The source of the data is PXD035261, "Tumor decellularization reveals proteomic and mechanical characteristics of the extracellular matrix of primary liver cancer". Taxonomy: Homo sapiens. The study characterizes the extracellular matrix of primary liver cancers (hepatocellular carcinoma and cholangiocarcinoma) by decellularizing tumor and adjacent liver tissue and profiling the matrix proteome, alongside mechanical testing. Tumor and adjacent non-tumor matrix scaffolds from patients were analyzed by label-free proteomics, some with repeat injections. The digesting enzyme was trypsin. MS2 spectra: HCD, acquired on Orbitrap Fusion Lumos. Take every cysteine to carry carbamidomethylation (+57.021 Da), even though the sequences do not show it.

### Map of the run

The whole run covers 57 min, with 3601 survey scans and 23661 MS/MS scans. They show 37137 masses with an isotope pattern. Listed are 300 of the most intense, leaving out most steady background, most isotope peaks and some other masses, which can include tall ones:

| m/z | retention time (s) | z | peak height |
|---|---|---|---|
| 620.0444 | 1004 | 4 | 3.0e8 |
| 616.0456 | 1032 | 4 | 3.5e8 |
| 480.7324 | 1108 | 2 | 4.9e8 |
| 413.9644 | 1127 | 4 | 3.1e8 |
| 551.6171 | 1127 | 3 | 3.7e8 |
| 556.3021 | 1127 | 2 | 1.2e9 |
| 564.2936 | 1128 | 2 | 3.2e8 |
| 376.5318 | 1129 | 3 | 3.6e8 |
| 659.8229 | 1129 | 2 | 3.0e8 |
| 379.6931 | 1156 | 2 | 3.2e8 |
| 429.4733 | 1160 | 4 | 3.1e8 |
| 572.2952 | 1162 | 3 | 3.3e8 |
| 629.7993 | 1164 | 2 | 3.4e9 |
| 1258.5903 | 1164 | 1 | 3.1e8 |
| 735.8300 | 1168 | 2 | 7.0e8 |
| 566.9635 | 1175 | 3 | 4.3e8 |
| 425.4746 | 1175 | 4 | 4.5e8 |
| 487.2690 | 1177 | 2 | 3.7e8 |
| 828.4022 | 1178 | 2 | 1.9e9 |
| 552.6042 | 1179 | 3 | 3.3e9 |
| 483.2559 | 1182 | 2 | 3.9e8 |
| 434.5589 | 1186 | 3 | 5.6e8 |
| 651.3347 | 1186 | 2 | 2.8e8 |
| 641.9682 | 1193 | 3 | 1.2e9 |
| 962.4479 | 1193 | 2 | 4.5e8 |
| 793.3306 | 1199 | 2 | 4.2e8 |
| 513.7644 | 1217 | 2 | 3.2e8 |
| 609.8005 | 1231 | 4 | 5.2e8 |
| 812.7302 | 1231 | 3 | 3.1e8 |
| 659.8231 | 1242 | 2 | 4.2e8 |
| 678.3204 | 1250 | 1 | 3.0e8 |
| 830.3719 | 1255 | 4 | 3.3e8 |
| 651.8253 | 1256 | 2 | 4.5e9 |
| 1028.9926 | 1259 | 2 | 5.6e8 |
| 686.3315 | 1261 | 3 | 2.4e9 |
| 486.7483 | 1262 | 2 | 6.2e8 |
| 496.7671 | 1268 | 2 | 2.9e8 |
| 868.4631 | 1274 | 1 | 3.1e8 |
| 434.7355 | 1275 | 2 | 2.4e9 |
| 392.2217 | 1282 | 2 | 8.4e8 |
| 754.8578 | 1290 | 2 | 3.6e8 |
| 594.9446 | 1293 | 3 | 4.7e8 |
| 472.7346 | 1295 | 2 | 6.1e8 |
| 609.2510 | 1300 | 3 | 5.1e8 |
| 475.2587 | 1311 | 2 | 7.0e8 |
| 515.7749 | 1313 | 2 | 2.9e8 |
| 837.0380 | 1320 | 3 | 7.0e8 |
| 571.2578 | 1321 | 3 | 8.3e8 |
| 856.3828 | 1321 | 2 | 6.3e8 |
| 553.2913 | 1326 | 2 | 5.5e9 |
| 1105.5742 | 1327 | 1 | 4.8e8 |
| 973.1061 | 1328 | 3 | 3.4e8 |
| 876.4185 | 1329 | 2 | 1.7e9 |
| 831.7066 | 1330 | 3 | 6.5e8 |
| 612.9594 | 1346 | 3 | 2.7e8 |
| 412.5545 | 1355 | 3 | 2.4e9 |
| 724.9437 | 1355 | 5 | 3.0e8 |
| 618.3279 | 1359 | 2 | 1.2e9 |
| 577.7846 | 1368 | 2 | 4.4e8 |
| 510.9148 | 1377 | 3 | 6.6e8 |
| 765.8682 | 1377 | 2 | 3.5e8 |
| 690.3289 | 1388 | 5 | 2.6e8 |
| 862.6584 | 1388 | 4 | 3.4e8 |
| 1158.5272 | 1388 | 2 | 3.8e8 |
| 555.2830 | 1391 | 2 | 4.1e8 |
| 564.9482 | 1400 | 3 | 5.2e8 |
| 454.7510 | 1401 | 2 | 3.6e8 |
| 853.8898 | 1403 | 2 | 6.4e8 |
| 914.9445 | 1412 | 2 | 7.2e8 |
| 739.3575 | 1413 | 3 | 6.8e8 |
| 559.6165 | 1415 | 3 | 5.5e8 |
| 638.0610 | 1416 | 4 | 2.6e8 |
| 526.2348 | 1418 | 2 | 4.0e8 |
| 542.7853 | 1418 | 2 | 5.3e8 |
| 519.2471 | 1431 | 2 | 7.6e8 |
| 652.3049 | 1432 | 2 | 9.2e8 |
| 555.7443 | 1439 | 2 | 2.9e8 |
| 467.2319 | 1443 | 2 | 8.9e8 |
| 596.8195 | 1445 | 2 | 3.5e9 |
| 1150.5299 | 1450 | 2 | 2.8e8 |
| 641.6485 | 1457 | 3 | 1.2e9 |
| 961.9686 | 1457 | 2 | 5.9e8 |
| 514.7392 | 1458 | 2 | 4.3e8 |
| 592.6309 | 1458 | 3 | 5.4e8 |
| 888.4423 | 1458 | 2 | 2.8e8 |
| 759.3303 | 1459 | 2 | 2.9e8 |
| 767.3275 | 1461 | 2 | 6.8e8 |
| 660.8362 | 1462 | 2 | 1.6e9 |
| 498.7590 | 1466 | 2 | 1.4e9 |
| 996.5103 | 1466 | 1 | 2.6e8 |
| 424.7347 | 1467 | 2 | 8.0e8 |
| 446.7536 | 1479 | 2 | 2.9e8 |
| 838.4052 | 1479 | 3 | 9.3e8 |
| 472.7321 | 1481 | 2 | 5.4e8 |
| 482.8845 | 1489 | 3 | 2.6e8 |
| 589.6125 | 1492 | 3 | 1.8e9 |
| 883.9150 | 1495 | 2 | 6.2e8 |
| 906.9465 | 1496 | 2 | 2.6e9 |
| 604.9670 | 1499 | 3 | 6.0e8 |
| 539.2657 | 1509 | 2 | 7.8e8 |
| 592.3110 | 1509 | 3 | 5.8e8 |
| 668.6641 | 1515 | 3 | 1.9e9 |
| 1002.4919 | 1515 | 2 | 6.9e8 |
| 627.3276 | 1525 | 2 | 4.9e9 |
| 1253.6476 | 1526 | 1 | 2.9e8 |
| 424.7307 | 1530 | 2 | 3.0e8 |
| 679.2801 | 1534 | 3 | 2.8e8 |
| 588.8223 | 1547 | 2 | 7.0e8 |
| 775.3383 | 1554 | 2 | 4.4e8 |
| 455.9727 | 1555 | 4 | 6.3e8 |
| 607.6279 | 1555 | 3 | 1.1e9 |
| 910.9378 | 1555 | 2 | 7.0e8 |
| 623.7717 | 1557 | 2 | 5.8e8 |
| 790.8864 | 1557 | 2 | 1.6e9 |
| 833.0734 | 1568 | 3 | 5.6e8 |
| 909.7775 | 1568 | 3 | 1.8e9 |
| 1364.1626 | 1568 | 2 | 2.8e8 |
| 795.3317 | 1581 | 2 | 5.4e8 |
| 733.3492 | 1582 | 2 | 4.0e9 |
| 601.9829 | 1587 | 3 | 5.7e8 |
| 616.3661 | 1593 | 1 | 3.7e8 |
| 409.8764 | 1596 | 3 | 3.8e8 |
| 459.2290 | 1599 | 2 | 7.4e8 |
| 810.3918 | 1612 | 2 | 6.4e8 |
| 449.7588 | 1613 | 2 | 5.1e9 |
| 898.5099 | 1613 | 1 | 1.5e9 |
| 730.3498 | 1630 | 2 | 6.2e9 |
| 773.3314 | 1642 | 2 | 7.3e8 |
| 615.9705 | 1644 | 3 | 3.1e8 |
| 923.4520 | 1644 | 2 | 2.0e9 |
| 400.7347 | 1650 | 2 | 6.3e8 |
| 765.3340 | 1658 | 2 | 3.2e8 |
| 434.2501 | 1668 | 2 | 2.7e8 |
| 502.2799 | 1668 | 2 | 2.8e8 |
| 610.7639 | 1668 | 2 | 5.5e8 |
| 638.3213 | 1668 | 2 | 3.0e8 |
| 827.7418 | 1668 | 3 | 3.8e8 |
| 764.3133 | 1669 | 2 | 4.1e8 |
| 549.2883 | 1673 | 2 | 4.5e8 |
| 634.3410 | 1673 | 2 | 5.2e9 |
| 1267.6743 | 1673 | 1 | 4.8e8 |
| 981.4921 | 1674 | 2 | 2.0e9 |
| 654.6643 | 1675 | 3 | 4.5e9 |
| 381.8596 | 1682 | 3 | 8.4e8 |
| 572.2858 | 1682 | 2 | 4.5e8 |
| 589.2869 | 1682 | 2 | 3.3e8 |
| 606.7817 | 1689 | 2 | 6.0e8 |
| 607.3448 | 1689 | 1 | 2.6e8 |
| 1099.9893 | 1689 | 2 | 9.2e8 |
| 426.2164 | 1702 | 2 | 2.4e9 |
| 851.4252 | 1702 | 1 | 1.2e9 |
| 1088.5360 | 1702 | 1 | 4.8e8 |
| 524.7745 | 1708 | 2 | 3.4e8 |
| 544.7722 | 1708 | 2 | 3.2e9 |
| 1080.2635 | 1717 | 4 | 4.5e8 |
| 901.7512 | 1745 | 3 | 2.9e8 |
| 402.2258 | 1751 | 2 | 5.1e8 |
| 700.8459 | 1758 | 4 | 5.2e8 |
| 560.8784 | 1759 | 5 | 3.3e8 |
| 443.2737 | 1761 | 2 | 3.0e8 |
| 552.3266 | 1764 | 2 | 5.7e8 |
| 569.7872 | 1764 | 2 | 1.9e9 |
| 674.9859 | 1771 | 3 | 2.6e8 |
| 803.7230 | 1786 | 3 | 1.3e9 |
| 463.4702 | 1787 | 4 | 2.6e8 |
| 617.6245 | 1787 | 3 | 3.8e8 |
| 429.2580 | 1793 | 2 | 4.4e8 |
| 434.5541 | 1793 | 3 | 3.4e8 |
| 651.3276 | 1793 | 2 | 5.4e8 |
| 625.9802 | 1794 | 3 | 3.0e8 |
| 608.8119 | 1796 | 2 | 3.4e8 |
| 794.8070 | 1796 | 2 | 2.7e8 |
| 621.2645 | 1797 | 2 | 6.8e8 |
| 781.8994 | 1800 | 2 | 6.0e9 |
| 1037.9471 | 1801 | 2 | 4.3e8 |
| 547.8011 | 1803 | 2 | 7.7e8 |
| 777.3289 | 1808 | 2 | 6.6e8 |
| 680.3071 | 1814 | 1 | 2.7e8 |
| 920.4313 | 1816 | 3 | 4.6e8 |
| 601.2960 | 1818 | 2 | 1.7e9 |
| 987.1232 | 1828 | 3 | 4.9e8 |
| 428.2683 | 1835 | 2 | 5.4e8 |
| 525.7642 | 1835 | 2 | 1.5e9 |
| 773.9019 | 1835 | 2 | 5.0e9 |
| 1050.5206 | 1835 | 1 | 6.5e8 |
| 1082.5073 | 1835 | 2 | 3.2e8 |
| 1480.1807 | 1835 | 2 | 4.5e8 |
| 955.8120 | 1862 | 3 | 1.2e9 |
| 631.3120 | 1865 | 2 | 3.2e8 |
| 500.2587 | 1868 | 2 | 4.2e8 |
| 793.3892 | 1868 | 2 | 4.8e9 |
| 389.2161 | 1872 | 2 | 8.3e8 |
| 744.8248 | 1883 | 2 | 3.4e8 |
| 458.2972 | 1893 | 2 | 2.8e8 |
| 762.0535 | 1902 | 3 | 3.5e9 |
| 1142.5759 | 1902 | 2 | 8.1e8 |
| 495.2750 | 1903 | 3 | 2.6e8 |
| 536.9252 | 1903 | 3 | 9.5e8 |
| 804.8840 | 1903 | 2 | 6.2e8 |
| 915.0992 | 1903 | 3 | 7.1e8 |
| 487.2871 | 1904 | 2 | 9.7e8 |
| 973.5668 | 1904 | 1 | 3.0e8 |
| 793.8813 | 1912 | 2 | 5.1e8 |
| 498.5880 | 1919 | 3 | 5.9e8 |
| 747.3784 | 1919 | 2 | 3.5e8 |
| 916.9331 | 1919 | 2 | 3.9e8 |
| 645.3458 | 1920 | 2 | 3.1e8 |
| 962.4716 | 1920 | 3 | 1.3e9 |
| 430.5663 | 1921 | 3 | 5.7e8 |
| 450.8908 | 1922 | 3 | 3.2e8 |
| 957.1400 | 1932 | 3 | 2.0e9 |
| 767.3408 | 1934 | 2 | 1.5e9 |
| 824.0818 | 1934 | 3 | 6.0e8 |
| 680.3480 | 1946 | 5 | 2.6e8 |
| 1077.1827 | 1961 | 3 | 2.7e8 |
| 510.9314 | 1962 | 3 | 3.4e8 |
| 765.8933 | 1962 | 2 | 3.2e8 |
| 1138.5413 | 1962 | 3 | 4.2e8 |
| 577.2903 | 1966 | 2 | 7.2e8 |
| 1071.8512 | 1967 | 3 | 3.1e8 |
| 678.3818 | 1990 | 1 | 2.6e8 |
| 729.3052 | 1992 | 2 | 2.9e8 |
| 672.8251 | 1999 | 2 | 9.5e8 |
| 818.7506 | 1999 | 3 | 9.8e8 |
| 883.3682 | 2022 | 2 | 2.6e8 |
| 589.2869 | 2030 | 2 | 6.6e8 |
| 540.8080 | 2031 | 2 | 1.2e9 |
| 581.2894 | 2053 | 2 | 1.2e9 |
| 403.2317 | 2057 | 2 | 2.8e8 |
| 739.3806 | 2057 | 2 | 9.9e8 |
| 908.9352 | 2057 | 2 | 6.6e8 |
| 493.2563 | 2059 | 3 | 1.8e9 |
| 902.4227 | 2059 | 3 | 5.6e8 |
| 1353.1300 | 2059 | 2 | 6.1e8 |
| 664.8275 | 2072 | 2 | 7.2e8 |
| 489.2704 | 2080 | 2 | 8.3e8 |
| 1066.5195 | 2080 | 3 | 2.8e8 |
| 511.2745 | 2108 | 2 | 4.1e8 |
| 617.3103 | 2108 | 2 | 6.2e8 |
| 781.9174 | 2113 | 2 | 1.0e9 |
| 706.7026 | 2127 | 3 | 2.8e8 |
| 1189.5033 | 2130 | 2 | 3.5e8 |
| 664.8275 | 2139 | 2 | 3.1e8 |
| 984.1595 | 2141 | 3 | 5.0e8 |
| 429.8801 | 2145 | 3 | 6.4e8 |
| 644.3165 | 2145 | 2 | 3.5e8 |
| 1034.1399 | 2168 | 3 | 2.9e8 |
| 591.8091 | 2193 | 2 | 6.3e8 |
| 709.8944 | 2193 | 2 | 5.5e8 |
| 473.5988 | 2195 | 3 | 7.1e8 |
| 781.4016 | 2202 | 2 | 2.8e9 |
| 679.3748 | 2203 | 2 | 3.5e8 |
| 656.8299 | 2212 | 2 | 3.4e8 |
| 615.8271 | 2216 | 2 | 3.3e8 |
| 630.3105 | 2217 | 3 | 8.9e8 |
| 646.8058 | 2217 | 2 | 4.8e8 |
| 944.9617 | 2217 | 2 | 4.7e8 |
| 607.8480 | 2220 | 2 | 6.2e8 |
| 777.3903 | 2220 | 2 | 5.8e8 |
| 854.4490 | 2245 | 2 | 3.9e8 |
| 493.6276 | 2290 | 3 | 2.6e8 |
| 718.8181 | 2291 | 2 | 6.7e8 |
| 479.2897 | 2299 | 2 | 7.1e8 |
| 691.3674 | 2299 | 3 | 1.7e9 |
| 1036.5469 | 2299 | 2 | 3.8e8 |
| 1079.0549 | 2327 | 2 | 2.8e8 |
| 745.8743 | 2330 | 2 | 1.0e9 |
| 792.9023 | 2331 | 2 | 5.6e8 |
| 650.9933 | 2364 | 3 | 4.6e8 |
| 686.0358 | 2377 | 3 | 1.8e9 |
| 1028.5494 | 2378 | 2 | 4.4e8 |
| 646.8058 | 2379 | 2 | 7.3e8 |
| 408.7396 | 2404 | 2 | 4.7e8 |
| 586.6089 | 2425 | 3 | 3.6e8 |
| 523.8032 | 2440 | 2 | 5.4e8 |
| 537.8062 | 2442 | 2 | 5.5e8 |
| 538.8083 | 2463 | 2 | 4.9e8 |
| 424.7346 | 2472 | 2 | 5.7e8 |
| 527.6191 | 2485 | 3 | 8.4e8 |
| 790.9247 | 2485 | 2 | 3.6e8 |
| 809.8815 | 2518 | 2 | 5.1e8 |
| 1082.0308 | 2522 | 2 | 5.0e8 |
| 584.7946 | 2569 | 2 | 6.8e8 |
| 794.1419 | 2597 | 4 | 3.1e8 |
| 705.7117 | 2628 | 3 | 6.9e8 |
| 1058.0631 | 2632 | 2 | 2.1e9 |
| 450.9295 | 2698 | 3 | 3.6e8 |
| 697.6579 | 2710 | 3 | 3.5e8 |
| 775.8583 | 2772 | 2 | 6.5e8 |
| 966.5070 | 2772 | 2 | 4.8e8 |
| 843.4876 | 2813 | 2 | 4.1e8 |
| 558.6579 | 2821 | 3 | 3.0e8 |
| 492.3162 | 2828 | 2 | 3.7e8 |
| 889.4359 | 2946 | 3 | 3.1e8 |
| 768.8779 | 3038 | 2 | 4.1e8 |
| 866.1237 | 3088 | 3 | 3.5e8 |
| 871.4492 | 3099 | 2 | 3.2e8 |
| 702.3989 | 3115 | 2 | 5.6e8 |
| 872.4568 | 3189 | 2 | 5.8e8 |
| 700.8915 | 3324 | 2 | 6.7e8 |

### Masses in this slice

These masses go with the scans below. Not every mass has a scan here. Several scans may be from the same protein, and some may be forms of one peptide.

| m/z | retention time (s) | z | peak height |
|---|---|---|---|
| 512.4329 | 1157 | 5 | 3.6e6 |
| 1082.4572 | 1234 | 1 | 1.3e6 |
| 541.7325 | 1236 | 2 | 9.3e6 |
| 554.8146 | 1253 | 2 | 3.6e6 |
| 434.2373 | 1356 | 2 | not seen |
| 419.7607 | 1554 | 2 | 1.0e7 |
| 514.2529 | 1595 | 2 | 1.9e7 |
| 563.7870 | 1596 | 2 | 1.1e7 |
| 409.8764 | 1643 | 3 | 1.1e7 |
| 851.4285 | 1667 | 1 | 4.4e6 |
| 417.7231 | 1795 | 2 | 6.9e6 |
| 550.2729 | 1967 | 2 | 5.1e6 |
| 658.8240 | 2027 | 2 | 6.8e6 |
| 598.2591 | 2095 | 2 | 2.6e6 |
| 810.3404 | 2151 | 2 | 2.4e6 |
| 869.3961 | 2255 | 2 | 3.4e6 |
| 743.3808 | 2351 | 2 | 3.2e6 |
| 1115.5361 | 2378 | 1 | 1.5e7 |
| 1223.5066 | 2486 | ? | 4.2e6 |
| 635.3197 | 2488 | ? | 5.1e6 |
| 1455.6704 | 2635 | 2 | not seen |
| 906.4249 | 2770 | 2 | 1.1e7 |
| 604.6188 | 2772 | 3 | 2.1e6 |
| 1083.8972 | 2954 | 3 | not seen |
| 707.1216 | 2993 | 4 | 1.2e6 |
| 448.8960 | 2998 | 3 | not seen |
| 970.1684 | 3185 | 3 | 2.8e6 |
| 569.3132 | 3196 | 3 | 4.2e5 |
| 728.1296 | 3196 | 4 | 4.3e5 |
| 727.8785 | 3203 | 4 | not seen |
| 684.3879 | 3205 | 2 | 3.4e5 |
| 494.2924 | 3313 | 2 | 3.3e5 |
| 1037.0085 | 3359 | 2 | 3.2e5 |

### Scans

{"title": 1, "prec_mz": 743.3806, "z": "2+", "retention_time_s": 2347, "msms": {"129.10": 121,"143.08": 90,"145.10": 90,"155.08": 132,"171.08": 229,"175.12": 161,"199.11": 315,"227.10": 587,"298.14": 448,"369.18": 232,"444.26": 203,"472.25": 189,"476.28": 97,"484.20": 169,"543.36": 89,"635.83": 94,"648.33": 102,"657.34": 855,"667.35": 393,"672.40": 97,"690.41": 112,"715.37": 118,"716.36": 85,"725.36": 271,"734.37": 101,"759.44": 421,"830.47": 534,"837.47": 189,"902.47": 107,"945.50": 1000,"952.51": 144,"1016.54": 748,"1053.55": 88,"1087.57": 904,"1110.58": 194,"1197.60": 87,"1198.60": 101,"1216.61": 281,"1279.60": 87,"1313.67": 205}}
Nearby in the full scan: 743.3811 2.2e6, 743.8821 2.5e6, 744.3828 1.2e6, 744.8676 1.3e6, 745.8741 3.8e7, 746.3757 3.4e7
Fragment annotation: 143.08: int AA, 145.10: a(2), 155.08: b(2)-H2O, 175.12: y(1), 199.11: int TP, 227.10: int PE, 298.14: int PEA, 369.18: int PEAA, 484.20: int PEAAN[+0.9840], 543.36: y(5), 648.33: y(13)-H2O++, 657.34: y(13)++, 672.40: y(6), 734.37: parent-H2O++, 759.44: y(7), 830.47: y(8), 945.50: y(9), 1016.54: y(10), 1087.57: y(11), 1198.60: y(12)-H2O, 1216.61: y(12), 1313.67: y(13)
ID: ATPEAAN[+0.9840]ASELAALR (99%)

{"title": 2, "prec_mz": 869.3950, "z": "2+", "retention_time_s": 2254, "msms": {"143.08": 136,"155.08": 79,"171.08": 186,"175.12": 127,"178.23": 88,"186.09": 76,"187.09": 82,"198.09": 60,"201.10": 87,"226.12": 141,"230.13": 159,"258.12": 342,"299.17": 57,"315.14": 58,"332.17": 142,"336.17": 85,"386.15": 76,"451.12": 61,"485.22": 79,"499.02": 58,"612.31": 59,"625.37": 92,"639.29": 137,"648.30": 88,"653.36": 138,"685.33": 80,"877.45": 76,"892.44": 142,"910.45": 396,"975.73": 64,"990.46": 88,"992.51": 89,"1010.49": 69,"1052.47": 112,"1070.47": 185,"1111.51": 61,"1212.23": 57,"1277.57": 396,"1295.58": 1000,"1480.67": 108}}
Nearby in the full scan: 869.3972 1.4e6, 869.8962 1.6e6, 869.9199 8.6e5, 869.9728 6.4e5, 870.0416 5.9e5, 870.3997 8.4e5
Fragment annotation: 175.12: y(1), 186.09: int GQ, 226.12: int QP, 230.13: a(2), 258.12: b(2), 315.14: b(3), 386.15: int PQC, 485.22: y(3), 639.29: y(10)-H2O++, 648.30: y(10)++, 685.33: y(5), 892.44: y(7)-H2O, 910.45: y(7), 1052.47: y(8)-H2O, 1070.47: y(8), 1277.57: y(10)-H2O, 1295.58: y(10), 1480.67: y(12)
ID: AWGQPQCPQSIM[+15.9949]YR (99%)

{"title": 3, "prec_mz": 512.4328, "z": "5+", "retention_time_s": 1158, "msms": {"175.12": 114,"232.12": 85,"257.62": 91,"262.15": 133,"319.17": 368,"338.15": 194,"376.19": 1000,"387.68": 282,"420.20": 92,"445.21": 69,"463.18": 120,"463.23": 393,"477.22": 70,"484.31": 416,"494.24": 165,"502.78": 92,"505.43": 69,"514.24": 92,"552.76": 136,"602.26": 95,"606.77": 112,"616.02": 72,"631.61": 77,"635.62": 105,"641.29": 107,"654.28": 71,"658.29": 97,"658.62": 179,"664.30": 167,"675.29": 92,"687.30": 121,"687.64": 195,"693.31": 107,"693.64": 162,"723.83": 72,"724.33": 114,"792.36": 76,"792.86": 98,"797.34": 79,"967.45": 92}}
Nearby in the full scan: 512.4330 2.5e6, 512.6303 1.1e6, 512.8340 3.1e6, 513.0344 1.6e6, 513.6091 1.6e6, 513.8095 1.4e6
Fragment annotation: 175.12: y(1), 232.12: y(5)++, 262.15: y(2), 319.17: y(3), 376.19: y(4), 445.21: y(5)-H2O, 463.23: y(5), 552.76: b(10)++, 641.29: b(18)+++, 723.83: b(13)++, 724.33: b(13)++ 13C, 792.36: b(14)++, 792.86: b(14)++ 13C, 797.34: b(7), 967.45: b(9)
ID: VSTHDQELGHLNN[+0.9840]HHGGSSSSGGSR (55%); else VSTHDQELGHLN[+0.9840]NHHGGSSSSGGSR (40%)
The doubt is over which residue is modified.

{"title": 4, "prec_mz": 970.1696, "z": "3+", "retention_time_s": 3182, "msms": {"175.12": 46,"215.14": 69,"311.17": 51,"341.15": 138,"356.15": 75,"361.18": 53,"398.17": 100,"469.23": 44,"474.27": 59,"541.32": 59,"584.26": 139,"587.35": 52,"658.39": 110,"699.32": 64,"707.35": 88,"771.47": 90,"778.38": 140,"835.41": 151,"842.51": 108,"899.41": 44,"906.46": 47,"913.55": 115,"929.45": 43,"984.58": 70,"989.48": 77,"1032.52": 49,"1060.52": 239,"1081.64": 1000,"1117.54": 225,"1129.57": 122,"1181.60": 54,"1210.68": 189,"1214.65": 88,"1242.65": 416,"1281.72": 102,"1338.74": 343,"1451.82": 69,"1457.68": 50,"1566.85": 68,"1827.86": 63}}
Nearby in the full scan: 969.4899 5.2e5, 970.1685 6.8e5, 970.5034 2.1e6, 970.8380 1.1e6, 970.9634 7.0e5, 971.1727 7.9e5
Fragment annotation: 175.12: y(1), 311.17: int PAAA, 341.15: int PGAD, 361.18: y(3), 474.27: y(4), 541.32: y(11)++, 587.35: y(5), 658.39: y(6), 707.35: b(6), 771.47: y(7), 778.38: b(7), 835.41: b(8), 842.51: y(8), 913.55: y(9), 984.58: y(10), 989.48: b(10), 1032.52: a(11), 1060.52: b(11), 1081.64: y(11), 1117.54: b(12), 1210.68: y(12), 1281.72: y(13), 1338.74: y(14), 1451.82: y(15), 1457.68: b(16), 1566.85: y(16), 1827.86: b(20)
ID: AQLQHEAGPGAGPGADLGAEPAAALALLGER (99%)

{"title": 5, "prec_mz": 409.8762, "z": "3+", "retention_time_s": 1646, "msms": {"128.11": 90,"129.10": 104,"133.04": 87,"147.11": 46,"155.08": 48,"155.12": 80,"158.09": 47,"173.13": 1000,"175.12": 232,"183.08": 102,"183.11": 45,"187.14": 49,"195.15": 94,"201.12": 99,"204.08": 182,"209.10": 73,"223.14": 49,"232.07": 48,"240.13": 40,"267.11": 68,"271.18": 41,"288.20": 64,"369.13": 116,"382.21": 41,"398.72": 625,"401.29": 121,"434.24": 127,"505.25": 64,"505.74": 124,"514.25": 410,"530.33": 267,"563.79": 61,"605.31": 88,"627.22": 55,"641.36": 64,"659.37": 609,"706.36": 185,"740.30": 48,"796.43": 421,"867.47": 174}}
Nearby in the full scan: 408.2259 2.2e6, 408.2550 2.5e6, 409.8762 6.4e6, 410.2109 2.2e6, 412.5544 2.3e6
Fragment annotation: 133.04: imm(C(cam)), 158.09: y(1)-NH3, 173.13: a(2), 175.12: y(1), 183.11: b(2)-H2O, 201.12: b(2), 204.08: int CA-CO, 209.10: int AH, 232.07: int CA, 267.11: int HE, 271.18: y(2)-NH3, 288.20: y(2), 369.13: int CAH, 398.72: y(6)++, 401.29: y(3), 434.24: y(7)++, 505.25: y(8)-H2O++, 505.74: y(8)-NH3++, 514.25: y(8)++, 530.33: y(4), 563.79: y(9)++, 641.36: y(5)-H2O, 659.37: y(5), 796.43: y(6), 867.47: y(7)
ID: TVCAHEELLR (99%)

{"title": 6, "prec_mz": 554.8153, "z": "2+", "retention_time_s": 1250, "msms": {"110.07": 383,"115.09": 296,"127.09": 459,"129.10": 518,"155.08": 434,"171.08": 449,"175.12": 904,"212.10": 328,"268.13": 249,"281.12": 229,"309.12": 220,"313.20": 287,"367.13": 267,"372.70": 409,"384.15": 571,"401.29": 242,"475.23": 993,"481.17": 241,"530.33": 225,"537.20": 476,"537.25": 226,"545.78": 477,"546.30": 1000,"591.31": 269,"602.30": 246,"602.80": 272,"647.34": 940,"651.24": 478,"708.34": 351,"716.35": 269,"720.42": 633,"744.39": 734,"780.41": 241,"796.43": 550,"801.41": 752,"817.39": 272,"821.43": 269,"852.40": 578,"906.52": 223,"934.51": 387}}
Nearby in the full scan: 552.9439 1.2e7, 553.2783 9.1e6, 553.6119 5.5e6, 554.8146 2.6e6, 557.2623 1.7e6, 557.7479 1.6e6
Fragment annotation: 110.07: imm(H), 129.10: a(2), 175.12: y(1), 313.20: b(3), 401.29: y(3), 530.33: y(4), 546.30: parent-NH3++, 708.34: b(6), 796.43: y(6), 821.43: b(7), 906.52: a(8), 934.51: b(8)
ID: VGRHEELLR (99%)

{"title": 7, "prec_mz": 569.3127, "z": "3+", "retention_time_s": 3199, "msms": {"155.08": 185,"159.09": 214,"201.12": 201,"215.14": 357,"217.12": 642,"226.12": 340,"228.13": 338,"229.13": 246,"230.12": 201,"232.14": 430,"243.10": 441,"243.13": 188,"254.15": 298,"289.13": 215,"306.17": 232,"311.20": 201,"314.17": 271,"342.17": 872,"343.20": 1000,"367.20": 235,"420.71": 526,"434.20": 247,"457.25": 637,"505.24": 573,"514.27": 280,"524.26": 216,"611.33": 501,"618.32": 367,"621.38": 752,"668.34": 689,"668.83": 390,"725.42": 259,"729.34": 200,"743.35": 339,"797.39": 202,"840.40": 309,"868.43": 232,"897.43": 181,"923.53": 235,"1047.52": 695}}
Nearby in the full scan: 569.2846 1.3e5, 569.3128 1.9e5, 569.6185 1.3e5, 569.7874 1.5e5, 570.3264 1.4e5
Fragment annotation: 226.12: int GPA, 229.13: y(5)++, 232.14: y(2), 306.17: y(7)++, 314.17: int ALE, 457.25: y(5), 514.27: y(6), 611.33: y(7), 725.42: b(8), 797.39: y(9), 868.43: y(10)
ID: AGGALELLLAEGPGPAGGR (90%)

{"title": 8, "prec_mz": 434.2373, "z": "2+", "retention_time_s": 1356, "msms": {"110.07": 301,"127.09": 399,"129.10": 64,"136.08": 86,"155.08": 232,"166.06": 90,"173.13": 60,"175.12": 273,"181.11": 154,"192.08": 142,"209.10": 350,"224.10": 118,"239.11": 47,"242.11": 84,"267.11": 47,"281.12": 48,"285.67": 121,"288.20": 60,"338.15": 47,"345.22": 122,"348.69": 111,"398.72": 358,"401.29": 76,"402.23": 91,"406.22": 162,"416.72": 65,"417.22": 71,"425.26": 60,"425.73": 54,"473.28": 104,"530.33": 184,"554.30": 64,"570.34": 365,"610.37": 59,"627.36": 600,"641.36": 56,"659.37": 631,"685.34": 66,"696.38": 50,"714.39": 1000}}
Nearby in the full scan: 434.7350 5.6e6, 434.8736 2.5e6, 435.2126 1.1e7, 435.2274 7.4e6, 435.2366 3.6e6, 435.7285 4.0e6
Relative to scan 5, this peptide measures about 360.15 Da lighter. Recurring here: scan 5's y(1), y(2), y(3), y(4), y(5) and y(6)++.
Fragment annotation: 110.07: imm(H), 175.12: y(1), 181.11: a(2), 209.10: b(2), 288.20: y(2), 338.15: b(3), 398.72: y(6)++, 401.29: y(3), 530.33: y(4), 641.36: y(5)-H2O, 659.37: y(5)
ID: AHEELLR (99%)

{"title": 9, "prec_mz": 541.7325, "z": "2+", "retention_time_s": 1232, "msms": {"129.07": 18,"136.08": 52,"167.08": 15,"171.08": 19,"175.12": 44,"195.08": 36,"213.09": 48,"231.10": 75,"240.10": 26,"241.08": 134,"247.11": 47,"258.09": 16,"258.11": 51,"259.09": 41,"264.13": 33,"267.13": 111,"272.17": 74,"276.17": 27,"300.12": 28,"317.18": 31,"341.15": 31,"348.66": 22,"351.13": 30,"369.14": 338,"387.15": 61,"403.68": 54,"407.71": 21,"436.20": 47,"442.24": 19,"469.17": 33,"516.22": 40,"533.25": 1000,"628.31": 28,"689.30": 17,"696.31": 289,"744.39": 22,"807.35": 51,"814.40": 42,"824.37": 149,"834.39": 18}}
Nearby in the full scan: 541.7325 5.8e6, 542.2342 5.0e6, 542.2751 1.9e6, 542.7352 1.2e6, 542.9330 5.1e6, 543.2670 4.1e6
Fragment annotation: 136.08: imm(Y), 175.12: y(1), 231.10: a(2), 240.10: int EQ-H2O, 241.08: b(2)-H2O, 258.09: int PC, 258.11: int EQ, 259.09: b(2), 267.13: y(4)++, 276.17: y(2), 348.66: y(5)++, 369.14: b(3)-H2O, 387.15: b(3), 403.68: y(6)-H2O++, 436.20: y(3), 516.22: y(4)-NH3, 533.25: y(4), 696.31: y(5), 807.35: y(6)-NH3, 824.37: y(6)
ID: EEQYPCTR (99%)

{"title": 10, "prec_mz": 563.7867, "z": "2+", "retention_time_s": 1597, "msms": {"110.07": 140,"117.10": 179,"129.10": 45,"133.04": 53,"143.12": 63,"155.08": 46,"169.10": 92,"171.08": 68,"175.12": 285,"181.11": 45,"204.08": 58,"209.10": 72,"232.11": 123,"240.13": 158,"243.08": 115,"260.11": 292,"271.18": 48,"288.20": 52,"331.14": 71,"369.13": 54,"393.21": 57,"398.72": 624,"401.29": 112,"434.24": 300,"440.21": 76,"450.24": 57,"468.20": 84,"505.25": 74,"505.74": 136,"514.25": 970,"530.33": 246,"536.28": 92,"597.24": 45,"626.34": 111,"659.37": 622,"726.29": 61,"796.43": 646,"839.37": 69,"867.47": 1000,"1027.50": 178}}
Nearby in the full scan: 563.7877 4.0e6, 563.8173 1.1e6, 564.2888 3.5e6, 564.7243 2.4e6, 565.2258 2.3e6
Against scan 5, this peptide measures about 101.05 Da lighter. Recurring here: that scan's y(3), y(4), y(5), y(6), y(6)++, y(7), y(7)++ and y(8)++.
Fragment annotation: 110.07: imm(H), 133.04: imm(C(cam)), 175.12: y(1), 181.11: int AH-CO, 209.10: int AH, 232.11: a(2), 260.11: b(2), 271.18: y(2)-NH3, 288.20: y(2), 331.14: b(3), 369.13: int CAH, 398.72: y(6)++, 401.29: y(3), 434.24: y(7)++, 440.21: a(4), 468.20: b(4), 505.25: y(8)-H2O++, 505.74: y(8)-NH3++, 514.25: y(8)++, 530.33: y(4), 597.24: b(5), 659.37: y(5), 726.29: b(6), 796.43: y(6), 839.37: b(7), 867.47: y(7), 1027.50: y(8)
ID: VCAHEELLR (99%)

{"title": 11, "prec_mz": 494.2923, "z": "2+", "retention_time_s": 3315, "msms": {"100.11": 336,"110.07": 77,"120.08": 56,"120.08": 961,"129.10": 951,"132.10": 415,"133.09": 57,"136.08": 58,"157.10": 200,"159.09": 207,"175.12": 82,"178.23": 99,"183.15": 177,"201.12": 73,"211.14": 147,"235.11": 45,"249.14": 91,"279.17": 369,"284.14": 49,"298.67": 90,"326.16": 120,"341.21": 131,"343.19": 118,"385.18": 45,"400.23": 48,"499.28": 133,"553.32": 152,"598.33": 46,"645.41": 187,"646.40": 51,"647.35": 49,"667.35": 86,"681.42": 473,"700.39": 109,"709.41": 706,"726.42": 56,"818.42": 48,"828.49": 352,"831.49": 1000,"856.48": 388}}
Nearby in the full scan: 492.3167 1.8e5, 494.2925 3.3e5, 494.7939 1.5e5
Fragment annotation: 120.08: imm(F), 129.10: a(2), 132.10: y(1), 157.10: b(2), 159.09: imm(W), 183.15: int PI-CO, 211.14: int PI, 279.17: y(2), 298.67: b(5)++, 343.19: int WR, 499.28: b(4), 553.32: int WRPI, 645.41: y(5), 681.42: a(6), 709.41: b(6), 828.49: a(7), 831.49: y(6), 856.48: b(7)
ID: GVWRPIFL (99%)

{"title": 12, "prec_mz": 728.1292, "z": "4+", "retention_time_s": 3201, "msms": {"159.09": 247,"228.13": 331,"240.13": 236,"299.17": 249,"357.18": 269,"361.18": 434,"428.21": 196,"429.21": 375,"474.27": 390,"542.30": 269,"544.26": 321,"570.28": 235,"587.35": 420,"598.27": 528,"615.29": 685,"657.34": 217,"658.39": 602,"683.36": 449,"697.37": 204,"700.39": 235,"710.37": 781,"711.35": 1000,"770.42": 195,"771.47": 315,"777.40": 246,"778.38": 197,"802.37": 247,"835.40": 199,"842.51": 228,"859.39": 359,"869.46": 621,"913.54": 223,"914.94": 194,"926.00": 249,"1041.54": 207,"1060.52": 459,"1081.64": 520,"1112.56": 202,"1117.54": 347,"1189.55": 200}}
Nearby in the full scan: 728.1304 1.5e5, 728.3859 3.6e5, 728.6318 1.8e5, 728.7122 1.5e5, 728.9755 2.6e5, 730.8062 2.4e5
Fragment annotation: 240.13: int PAA, 357.18: int GADL, 361.18: y(3), 474.27: y(4), 587.35: y(5), 658.39: y(6), 771.47: y(7), 778.38: b(7), 835.40: b(8), 842.51: y(8), 913.54: y(9), 1060.52: b(11), 1081.64: y(11), 1117.54: b(12)
ID: AQLQHEAGPGAGPGADLGAEPAAALALLGER selected as M+1 (90%)

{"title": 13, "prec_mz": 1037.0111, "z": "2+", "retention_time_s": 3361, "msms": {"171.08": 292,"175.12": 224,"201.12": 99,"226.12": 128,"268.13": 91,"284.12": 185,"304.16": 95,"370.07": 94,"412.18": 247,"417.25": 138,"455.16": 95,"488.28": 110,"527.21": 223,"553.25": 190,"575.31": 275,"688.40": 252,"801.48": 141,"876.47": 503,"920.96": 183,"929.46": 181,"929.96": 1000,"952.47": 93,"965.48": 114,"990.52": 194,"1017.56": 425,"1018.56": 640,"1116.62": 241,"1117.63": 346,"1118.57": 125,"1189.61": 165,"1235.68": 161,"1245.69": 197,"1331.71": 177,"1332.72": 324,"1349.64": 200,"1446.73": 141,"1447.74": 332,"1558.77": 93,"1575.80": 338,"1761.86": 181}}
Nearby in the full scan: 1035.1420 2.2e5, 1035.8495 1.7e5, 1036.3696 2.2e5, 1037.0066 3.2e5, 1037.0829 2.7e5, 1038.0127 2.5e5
Fragment annotation: 175.12: y(1), 226.12: int GAP, 284.12: int PGE, 304.16: y(2), 412.18: int PGEQ, 417.25: y(3), 488.28: y(4), 527.21: int PGEQD, 575.31: y(5), 688.40: y(6), 801.48: y(7), 929.46: y(17)++, 1017.56: y(9), 1116.62: y(10), 1331.71: y(12), 1446.73: y(13)
ID: SGAPGEQDSQVSEILSALER (98%)

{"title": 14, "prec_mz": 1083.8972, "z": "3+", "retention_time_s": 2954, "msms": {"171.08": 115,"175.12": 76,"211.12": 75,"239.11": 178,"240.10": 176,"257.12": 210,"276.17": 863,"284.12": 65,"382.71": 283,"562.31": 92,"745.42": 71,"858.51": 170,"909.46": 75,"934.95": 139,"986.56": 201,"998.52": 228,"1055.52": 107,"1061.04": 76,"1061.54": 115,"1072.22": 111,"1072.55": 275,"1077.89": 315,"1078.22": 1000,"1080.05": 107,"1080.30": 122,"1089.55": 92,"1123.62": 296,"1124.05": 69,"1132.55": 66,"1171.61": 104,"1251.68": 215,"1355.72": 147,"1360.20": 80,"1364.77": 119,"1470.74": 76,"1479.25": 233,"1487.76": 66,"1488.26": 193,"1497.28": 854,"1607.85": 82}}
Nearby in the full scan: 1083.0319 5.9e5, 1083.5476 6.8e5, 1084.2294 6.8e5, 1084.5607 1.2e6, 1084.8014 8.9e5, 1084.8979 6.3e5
Fragment annotation: 175.12: y(1), 239.11: b(2)-H2O, 240.10: b(2)-NH3, 257.12: b(2), 276.17: y(2), 284.12: int PAD, 562.31: y(9)++, 745.42: y(6), 858.51: y(7), 909.46: b(9), 934.95: b(18)-NH3++, 986.56: y(8), 998.52: y(27)+++, 1055.52: b(20)-NH3++, 1077.89: parent-H2O+++, 1078.22: parent-NH3+++, 1123.62: y(9), 1124.05: b(21)-NH3++, 1132.55: b(21)++, 1251.68: y(10), 1355.72: y(24)++, 1364.77: y(11), 1479.25: b(27)-NH3++, 1487.76: b(27)++, 1488.26: y(27)-H2O++, 1497.28: y(27)++, 1607.85: y(13)
ID: QQPADAAARPGVHETLNEIQHQLQLLDTR (90%)

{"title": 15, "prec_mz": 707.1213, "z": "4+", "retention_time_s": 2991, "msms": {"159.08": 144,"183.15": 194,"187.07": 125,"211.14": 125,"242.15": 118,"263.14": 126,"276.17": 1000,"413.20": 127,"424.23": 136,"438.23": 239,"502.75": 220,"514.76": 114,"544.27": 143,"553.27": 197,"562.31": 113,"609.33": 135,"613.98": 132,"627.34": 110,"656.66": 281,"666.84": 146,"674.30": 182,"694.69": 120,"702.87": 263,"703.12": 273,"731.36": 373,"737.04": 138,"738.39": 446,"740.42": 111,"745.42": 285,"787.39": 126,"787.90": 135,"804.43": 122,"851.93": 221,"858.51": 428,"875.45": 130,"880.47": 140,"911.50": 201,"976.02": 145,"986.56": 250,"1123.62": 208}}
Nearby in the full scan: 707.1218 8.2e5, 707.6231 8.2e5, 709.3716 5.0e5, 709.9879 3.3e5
Against scan 14, the neutral mass is about 424.21 Da lighter. Shared peaks include scan 14's y(2), y(6), y(7), y(8), y(9) and y(9)++.
Fragment annotation: 159.08: a(2), 187.07: b(2), 242.15: int IQ, 276.17: y(2), 438.23: b(9)++, 502.75: b(10)++, 544.27: b(11)-H2O++, 553.27: b(11)++, 562.31: y(9)++, 613.98: b(17)+++, 656.66: b(18)+++, 666.84: b(13)++, 702.87: parent-NH3++++, 703.12: parent-NH3++++ 13C, 731.36: b(14)++, 737.04: b(20)+++, 738.39: b(8), 745.42: y(6), 787.90: b(15)++, 804.43: y(13)++, 851.93: b(16)++, 858.51: y(7), 875.45: b(9), 880.47: y(23)+++, 911.50: y(15)++, 976.02: y(16)++, 986.56: y(8), 1123.62: y(9)
ID: DAAARPGVHETLNEIQHQLQLLDTR (99%)

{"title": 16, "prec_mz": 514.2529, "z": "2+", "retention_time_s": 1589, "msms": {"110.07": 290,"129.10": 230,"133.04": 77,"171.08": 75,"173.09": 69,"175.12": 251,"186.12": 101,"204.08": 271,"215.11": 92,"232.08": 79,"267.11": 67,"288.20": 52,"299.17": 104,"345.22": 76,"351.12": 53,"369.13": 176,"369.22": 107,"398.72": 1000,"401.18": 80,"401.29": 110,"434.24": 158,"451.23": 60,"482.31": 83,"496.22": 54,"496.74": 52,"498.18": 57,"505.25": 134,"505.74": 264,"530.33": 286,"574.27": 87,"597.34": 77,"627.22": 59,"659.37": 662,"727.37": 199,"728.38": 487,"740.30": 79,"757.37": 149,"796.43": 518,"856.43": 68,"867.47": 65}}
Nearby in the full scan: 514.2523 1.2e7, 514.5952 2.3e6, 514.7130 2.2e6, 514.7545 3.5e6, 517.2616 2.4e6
Against scan 10, this peptide measures about 99.07 Da lighter. The two peak together, so the shorter may have broken off the longer in the ion source. The peaks in common include that scan's y(2), y(3), y(4), y(5), y(6), y(6)++, y(7) and y(7)++. Shifted by that mass: that scan's b(3) to 232.08 (b(2) here), b(4) to 369.13 (b(3) here), b(5) to 498.18 (b(4) here), b(6) to 627.22 (b(5) here), b(7) to 740.30 (b(6) here).
Fragment annotation: 110.07: imm(H), 133.04: a(1), 175.12: y(1), 204.08: a(2), 232.08: b(2), 267.11: int HE, 288.20: y(2), 351.12: b(3)-H2O, 369.13: b(3), 398.72: y(6)++, 401.29: y(3), 434.24: y(7)++, 498.18: b(4), 505.25: parent-H2O++, 505.74: parent-NH3++, 530.33: y(4), 627.22: b(5), 659.37: y(5), 740.30: b(6), 796.43: y(6), 867.47: y(7)
ID: CAHEELLR (99%)

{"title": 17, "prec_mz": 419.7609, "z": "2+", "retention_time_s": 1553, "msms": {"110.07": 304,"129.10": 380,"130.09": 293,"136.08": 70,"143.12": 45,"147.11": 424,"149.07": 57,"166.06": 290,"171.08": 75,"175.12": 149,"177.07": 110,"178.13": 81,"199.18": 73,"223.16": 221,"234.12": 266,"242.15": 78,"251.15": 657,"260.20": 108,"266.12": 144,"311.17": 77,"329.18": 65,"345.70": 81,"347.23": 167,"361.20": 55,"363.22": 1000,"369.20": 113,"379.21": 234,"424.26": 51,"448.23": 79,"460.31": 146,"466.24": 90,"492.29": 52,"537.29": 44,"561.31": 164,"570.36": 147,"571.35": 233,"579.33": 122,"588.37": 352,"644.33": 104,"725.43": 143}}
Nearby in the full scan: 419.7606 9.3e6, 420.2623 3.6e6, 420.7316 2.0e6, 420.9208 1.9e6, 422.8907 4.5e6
Fragment annotation: 110.07: imm(H), 129.10: y(1)-H2O, 130.09: y(1)-NH3, 147.11: y(1), 223.16: a(2), 242.15: int QL, 251.15: b(2), 260.20: y(2), 266.12: int HQ, 311.17: int QLS-H2O, 329.18: int QLS, 347.23: y(3), 361.20: b(3)-H2O, 363.22: y(6)++, 379.21: b(3), 460.31: y(4), 466.24: int HQLS, 492.29: b(4), 561.31: b(5)-H2O, 570.36: y(5)-H2O, 571.35: y(5)-NH3, 579.33: b(5), 588.37: y(5), 725.43: y(6)
ID: LHQLSLK (99%)

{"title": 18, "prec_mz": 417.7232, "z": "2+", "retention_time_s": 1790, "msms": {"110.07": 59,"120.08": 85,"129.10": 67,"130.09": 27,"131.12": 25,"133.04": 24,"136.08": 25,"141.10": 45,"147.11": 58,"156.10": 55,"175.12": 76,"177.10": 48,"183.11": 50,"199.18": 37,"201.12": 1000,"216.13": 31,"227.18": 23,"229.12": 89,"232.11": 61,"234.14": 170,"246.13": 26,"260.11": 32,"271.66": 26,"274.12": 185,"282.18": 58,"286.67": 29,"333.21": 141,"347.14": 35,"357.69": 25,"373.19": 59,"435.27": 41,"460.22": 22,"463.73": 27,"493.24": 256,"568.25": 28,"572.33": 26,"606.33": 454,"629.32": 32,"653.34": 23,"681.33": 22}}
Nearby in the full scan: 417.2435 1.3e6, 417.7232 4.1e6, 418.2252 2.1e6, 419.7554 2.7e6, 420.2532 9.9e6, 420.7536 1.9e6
Fragment annotation: 129.10: y(1)-H2O, 130.09: y(1)-NH3, 133.04: imm(C(cam)), 147.11: y(1), 199.18: int II-CO, 201.12: a(2), 216.13: y(2)-H2O, 227.18: int II, 229.12: b(2), 232.11: int CV-CO, 234.14: y(2), 246.13: int IC-CO, 260.11: int CV, 274.12: int IC, 333.21: y(3), 347.14: int CVS, 373.19: int ICV, 460.22: int ICVS, 493.24: y(4), 606.33: y(5)
ID: DIICVSK (99%)

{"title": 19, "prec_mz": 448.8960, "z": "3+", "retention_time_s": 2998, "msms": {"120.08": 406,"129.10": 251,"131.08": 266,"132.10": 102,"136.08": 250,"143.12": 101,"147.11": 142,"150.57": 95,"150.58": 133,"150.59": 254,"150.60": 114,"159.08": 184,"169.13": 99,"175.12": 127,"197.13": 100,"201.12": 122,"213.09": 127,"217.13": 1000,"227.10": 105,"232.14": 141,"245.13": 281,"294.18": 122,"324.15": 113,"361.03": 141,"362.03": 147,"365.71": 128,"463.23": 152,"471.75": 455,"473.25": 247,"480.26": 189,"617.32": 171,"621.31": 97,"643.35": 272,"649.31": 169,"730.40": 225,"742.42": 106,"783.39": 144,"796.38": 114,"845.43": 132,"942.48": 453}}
Fragment annotation: 120.08: imm(F), 129.10: y(1)-H2O, 131.08: a(2), 147.11: y(1), 159.08: b(2), 294.18: y(2), 365.71: y(5)++, 463.23: y(3)-NH3, 471.75: y(7)++, 480.26: y(3), 617.32: y(4), 649.31: int PDIHW, 730.40: y(5), 796.38: int PDIHWF, 845.43: y(6), 942.48: y(7)
ID: GTPFPDIHWFK (99%)

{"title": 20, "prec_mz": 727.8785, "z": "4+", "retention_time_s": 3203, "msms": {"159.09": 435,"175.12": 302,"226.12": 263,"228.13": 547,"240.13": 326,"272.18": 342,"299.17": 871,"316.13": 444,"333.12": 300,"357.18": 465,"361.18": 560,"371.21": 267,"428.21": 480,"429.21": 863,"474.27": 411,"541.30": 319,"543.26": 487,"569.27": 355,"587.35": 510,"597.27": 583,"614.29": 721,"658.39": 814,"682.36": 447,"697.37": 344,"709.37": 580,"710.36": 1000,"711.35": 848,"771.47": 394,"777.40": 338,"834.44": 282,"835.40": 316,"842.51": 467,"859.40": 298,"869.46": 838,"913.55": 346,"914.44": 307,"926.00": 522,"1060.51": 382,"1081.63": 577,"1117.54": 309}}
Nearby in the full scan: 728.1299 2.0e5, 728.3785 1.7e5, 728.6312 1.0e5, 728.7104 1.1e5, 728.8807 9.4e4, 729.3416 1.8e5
The same neutral mass as scan 4, at another charge and at about the same time. The peaks in common include scan 4's y(3), y(4), y(5), y(6), y(7), y(8), y(9) and y(11).
Fragment annotation: 175.12: y(1), 226.12: int AGP, 240.13: int PAA, 357.18: int GADL, 361.18: y(3), 474.27: y(4), 587.35: y(5), 658.39: y(6), 771.47: y(7), 835.40: b(8), 842.51: y(8), 913.55: y(9), 914.44: b(20)++, 1060.51: b(11), 1081.63: y(11), 1117.54: b(12)
ID: AQLQHEAGPGAGPGADLGAEPAAALALLGER (90%)

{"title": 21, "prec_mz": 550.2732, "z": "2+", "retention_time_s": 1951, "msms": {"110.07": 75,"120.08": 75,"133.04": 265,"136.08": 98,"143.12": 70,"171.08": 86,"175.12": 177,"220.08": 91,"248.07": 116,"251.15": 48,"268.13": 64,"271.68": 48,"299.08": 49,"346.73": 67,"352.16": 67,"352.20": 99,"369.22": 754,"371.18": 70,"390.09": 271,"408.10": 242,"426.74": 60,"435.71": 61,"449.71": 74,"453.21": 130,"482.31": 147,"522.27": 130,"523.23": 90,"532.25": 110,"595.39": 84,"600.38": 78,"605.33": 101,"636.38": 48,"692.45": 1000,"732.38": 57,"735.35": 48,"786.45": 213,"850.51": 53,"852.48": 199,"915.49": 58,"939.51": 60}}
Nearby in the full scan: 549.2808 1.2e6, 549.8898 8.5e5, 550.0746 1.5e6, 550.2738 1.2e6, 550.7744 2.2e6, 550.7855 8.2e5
Fragment annotation: 133.04: a(1), 175.12: y(1), 220.08: a(2), 248.07: b(2), 346.73: y(6)++, 352.20: y(3)-NH3, 369.22: y(3), 371.18: int CPL, 390.09: b(3)-H2O, 408.10: b(3), 426.74: y(7)++, 482.31: y(4), 595.39: y(5), 692.45: y(6), 852.48: y(7), 939.51: y(8)
ID: CSCPLLPPR (99%)

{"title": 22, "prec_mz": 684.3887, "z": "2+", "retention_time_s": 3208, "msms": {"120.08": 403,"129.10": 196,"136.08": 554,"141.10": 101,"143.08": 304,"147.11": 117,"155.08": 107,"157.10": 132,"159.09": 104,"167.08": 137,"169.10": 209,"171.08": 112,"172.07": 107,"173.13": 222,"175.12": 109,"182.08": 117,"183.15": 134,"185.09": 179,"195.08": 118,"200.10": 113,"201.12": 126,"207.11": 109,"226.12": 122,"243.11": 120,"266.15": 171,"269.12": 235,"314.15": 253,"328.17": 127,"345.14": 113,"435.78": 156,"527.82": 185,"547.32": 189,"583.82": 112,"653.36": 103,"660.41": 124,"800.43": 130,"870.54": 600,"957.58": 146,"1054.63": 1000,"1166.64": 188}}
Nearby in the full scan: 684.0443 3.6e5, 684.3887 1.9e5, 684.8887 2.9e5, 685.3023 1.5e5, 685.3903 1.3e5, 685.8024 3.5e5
Fragment annotation: 129.10: y(1)-H2O, 143.08: b(2), 147.11: y(1), 157.10: int PS-CO, 159.09: imm(W), 167.08: int PS-H2O, 172.07: int GN, 185.09: int PS, 200.10: b(3), 243.11: int AGN, 269.12: int GNP, 314.15: b(4), 435.78: y(7)++, 527.82: y(9)++, 547.32: y(4), 660.41: y(5), 870.54: y(7), 957.58: y(8), 1054.63: y(9)
ID: AAGNPSPILTWLK (99%)

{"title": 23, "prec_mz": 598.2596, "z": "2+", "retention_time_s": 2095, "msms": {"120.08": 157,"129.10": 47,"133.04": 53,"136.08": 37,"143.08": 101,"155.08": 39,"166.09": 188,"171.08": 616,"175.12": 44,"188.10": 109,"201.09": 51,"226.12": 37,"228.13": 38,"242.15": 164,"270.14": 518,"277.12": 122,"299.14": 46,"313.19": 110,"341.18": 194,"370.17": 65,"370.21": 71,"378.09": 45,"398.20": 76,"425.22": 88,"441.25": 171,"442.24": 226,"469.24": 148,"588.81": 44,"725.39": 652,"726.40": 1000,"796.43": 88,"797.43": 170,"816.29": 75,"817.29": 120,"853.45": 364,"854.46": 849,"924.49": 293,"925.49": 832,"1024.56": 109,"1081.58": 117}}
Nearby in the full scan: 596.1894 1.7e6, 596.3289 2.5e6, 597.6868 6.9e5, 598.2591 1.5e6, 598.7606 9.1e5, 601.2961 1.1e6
Fragment annotation: 120.08: imm(F), 166.09: y(1), 277.12: y(2)-H2O
ID: VDAQDETAAEF (60%)

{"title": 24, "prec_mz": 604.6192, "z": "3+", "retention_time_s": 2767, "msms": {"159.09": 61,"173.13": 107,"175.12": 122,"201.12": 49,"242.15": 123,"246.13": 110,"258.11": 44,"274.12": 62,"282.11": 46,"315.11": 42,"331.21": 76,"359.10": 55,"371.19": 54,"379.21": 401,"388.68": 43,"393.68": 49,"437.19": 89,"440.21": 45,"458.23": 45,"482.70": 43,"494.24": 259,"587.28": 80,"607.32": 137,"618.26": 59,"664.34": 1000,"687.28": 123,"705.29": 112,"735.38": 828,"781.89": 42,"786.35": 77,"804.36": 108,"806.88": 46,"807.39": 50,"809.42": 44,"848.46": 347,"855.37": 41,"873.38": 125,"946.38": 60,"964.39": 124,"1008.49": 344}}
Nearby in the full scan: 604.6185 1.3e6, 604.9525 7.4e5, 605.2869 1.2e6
Fragment annotation: 175.12: y(1), 242.15: b(2), 246.13: int CL-CO, 258.11: int QE, 274.12: int CL, 371.19: b(3), 379.21: y(3), 440.21: b(4)-H2O, 458.23: b(4), 494.24: y(4), 607.32: y(5), 618.26: b(5), 664.34: y(6), 687.28: b(6)-H2O, 705.29: b(6), 735.38: y(7), 786.35: b(7)-H2O, 804.36: b(7), 848.46: y(8), 946.38: b(8)-H2O, 964.39: b(8), 1008.49: y(9)
ID: LQESCSVCLAGLDGFR (99%)

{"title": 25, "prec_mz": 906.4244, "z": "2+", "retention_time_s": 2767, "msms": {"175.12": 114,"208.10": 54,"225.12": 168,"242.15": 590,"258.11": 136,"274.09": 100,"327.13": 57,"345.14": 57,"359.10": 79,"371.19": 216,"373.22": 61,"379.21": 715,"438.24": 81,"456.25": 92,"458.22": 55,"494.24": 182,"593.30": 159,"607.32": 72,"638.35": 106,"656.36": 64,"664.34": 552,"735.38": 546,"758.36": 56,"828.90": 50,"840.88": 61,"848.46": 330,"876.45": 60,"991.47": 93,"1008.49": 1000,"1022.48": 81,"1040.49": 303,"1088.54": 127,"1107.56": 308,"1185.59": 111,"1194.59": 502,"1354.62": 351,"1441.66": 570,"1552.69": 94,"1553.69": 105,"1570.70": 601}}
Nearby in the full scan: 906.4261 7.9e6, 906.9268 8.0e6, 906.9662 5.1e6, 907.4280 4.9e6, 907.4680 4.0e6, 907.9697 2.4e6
The same neutral mass as scan 24, in a different charge state and at about the same time. Shared peaks include that scan's y(1), y(3), y(4), y(5), y(6), y(7), y(8) and y(9).
Fragment annotation: 175.12: y(1), 225.12: b(2)-NH3, 242.15: b(2), 258.11: int QE, 327.13: int QES-H2O, 345.14: int QES, 371.19: b(3), 379.21: y(3), 458.22: b(4), 494.24: y(4), 607.32: y(5), 664.34: y(6), 735.38: y(7), 840.88: y(15)-H2O++, 848.46: y(8), 991.47: y(9)-NH3, 1008.49: y(9), 1107.56: y(10), 1194.59: y(11), 1354.62: y(12), 1441.66: y(13), 1552.69: y(14)-H2O, 1553.69: y(14)-H2O 13C, 1570.70: y(14)
ID: LQESCSVCLAGLDGFR (99%)

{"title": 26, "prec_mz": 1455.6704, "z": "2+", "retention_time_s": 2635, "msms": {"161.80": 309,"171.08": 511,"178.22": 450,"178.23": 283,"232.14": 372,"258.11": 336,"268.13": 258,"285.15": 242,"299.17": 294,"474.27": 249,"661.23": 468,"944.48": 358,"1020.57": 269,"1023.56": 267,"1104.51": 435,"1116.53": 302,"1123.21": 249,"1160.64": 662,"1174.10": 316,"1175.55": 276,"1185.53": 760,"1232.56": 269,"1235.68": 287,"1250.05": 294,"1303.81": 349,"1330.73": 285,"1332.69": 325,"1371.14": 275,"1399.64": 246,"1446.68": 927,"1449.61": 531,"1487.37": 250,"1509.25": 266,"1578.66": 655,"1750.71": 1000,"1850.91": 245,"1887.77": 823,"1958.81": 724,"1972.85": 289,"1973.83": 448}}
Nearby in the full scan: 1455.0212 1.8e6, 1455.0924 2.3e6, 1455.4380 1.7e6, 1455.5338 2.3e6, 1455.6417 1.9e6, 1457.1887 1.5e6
Fragment annotation: 232.14: y(2), 258.11: int QE, 285.15: int GVQ, 299.17: b(3), 474.27: y(4), 944.48: y(9), 1104.51: y(10), 1160.64: b(11), 1175.55: y(11), 1185.53: y(23)++, 1232.56: y(12), 1250.05: y(24)++, 1332.69: b(13), 1446.68: parent-H2O++, 1449.61: y(14), 1578.66: y(15), 1750.71: y(17), 1887.77: y(18), 1958.81: y(19)
ID: LGQLEGLLQAHGDEGCGACGGVQEELGR (99%)

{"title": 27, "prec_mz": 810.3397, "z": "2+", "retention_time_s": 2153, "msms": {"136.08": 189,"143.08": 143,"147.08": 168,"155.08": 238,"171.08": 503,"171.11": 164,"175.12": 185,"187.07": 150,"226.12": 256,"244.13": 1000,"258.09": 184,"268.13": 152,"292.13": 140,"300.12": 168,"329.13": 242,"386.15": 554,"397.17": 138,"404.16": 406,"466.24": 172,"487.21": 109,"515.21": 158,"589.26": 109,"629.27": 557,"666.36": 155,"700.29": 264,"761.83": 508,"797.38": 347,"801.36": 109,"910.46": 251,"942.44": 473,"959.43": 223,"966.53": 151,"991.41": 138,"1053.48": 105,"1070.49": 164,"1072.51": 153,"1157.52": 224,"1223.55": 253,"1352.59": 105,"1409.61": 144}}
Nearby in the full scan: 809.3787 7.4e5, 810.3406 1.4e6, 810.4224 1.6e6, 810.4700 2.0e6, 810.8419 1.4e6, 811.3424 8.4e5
Fragment annotation: 136.08: imm(Y), 147.08: y(1), 226.12: y(2)-H2O, 244.13: y(2), 292.13: b(2), 329.13: int PCA, 386.15: y(3)-H2O, 404.16: y(3), 515.21: int PCAW, 629.27: y(5), 700.29: int PCAWGQ, 991.41: b(8)
ID: YQPCAWGQPQCPQ (90%)

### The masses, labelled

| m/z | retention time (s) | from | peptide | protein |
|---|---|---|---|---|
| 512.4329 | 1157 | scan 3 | VSTHDQELGHLNN[+0.9840]HHGGSSSSGGSR (site uncertain) | EMILIN1 |
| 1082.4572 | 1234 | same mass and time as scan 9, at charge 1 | EEQYPCTR | MFAP2 |
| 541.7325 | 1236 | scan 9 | EEQYPCTR | MFAP2 |
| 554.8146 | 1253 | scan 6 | VGRHEELLR | ANGPTL6 |
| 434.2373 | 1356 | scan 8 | AHEELLR | MFAP2 |
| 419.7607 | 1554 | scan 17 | LHQLSLK | EMILIN1 (or a close relative) |
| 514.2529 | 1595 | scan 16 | CAHEELLR | MFAP2 |
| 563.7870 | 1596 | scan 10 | VCAHEELLR | MFAP2 |
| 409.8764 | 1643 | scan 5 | TVCAHEELLR | MFAP2 |
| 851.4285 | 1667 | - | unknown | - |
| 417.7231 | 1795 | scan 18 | DIICVSK | ADAMTSL4 |
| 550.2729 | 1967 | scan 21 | CSCPLLPPR | EMILIN1 |
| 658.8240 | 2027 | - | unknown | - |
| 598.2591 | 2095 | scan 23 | VDAQDETAAEF (uncertain) | EMILIN1, if the peptide is right |
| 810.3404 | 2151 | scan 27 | YQPCAWGQPQCPQ | EMILIN1 |
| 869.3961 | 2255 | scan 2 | AWGQPQCPQSIM[+15.9949]YR | EMILIN1 |
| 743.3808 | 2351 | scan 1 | ATPEAAN[+0.9840]ASELAALR | ANGPTL6 |
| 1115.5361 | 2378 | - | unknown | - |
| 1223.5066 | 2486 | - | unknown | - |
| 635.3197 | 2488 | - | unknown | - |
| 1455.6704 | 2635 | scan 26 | LGQLEGLLQAHGDEGCGACGGVQEELGR | EMILIN1 |
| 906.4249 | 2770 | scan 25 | LQESCSVCLAGLDGFR | EMILIN1 |
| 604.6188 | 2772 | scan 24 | LQESCSVCLAGLDGFR | EMILIN1 |
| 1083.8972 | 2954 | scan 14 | QQPADAAARPGVHETLNEIQHQLQLLDTR | EMILIN1 |
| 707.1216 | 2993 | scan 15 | DAAARPGVHETLNEIQHQLQLLDTR | EMILIN1 |
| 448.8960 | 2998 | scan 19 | GTPFPDIHWFK | HMCN1 |
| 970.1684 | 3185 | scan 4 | AQLQHEAGPGAGPGADLGAEPAAALALLGER | ANGPTL6 |
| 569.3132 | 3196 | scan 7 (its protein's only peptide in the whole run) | AGGALELLLAEGPGPAGGR | METRN (rests on one peptide) |
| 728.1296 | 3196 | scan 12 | AQLQHEAGPGAGPGADLGAEPAAALALLGER selected as M+1 | ANGPTL6 |
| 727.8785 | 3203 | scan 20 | AQLQHEAGPGAGPGADLGAEPAAALALLGER | ANGPTL6 |
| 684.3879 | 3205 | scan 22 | AAGNPSPILTWLK | HMCN1 |
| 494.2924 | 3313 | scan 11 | GVWRPIFL | ADAMTSL4 |
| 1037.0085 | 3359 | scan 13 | SGAPGEQDSQVSEILSALER | EMILIN1 |

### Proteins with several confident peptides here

- Scans 1, 4, 6, 12 and 20: 3 peptides of Angiopoietin-related protein 6 (ANGPTL6, Q8NI99). These scans cover residues 52-66, 69-77 and 112-142 of its 470 residues.
- Scans 2, 3, 13, 14, 15, 17, 21, 24, 25, 26 and 27: 10 peptides of EMILIN-1 (EMILIN1, Q9Y6C2). These scans cover residues 82-99, 222-275, 298-313, 483-502, 567-594, 602-610 and 804-810 of its 1016 residues. 1 of the peptides could also come from a close relative. Scan 23 may belong here too.
- Scans 5, 8, 9, 10 and 16: 5 peptides of Microfibrillar-associated protein 2 (MFAP2, P55001). These scans cover residues 99-106 and 140-149 of its 183 residues.
- Scans 11 and 18: 2 peptides of ADAMTS-like protein 4 (ADAMTSL4, Q6UY14). These scans cover residues 683-690 and 934-940 of its 1074 residues.
- Scans 19 and 22: 2 peptides of Hemicentin-1 (HMCN1, Q96RW7). These scans cover residues 1479-1489 and 1665-1677 of its 5635 residues.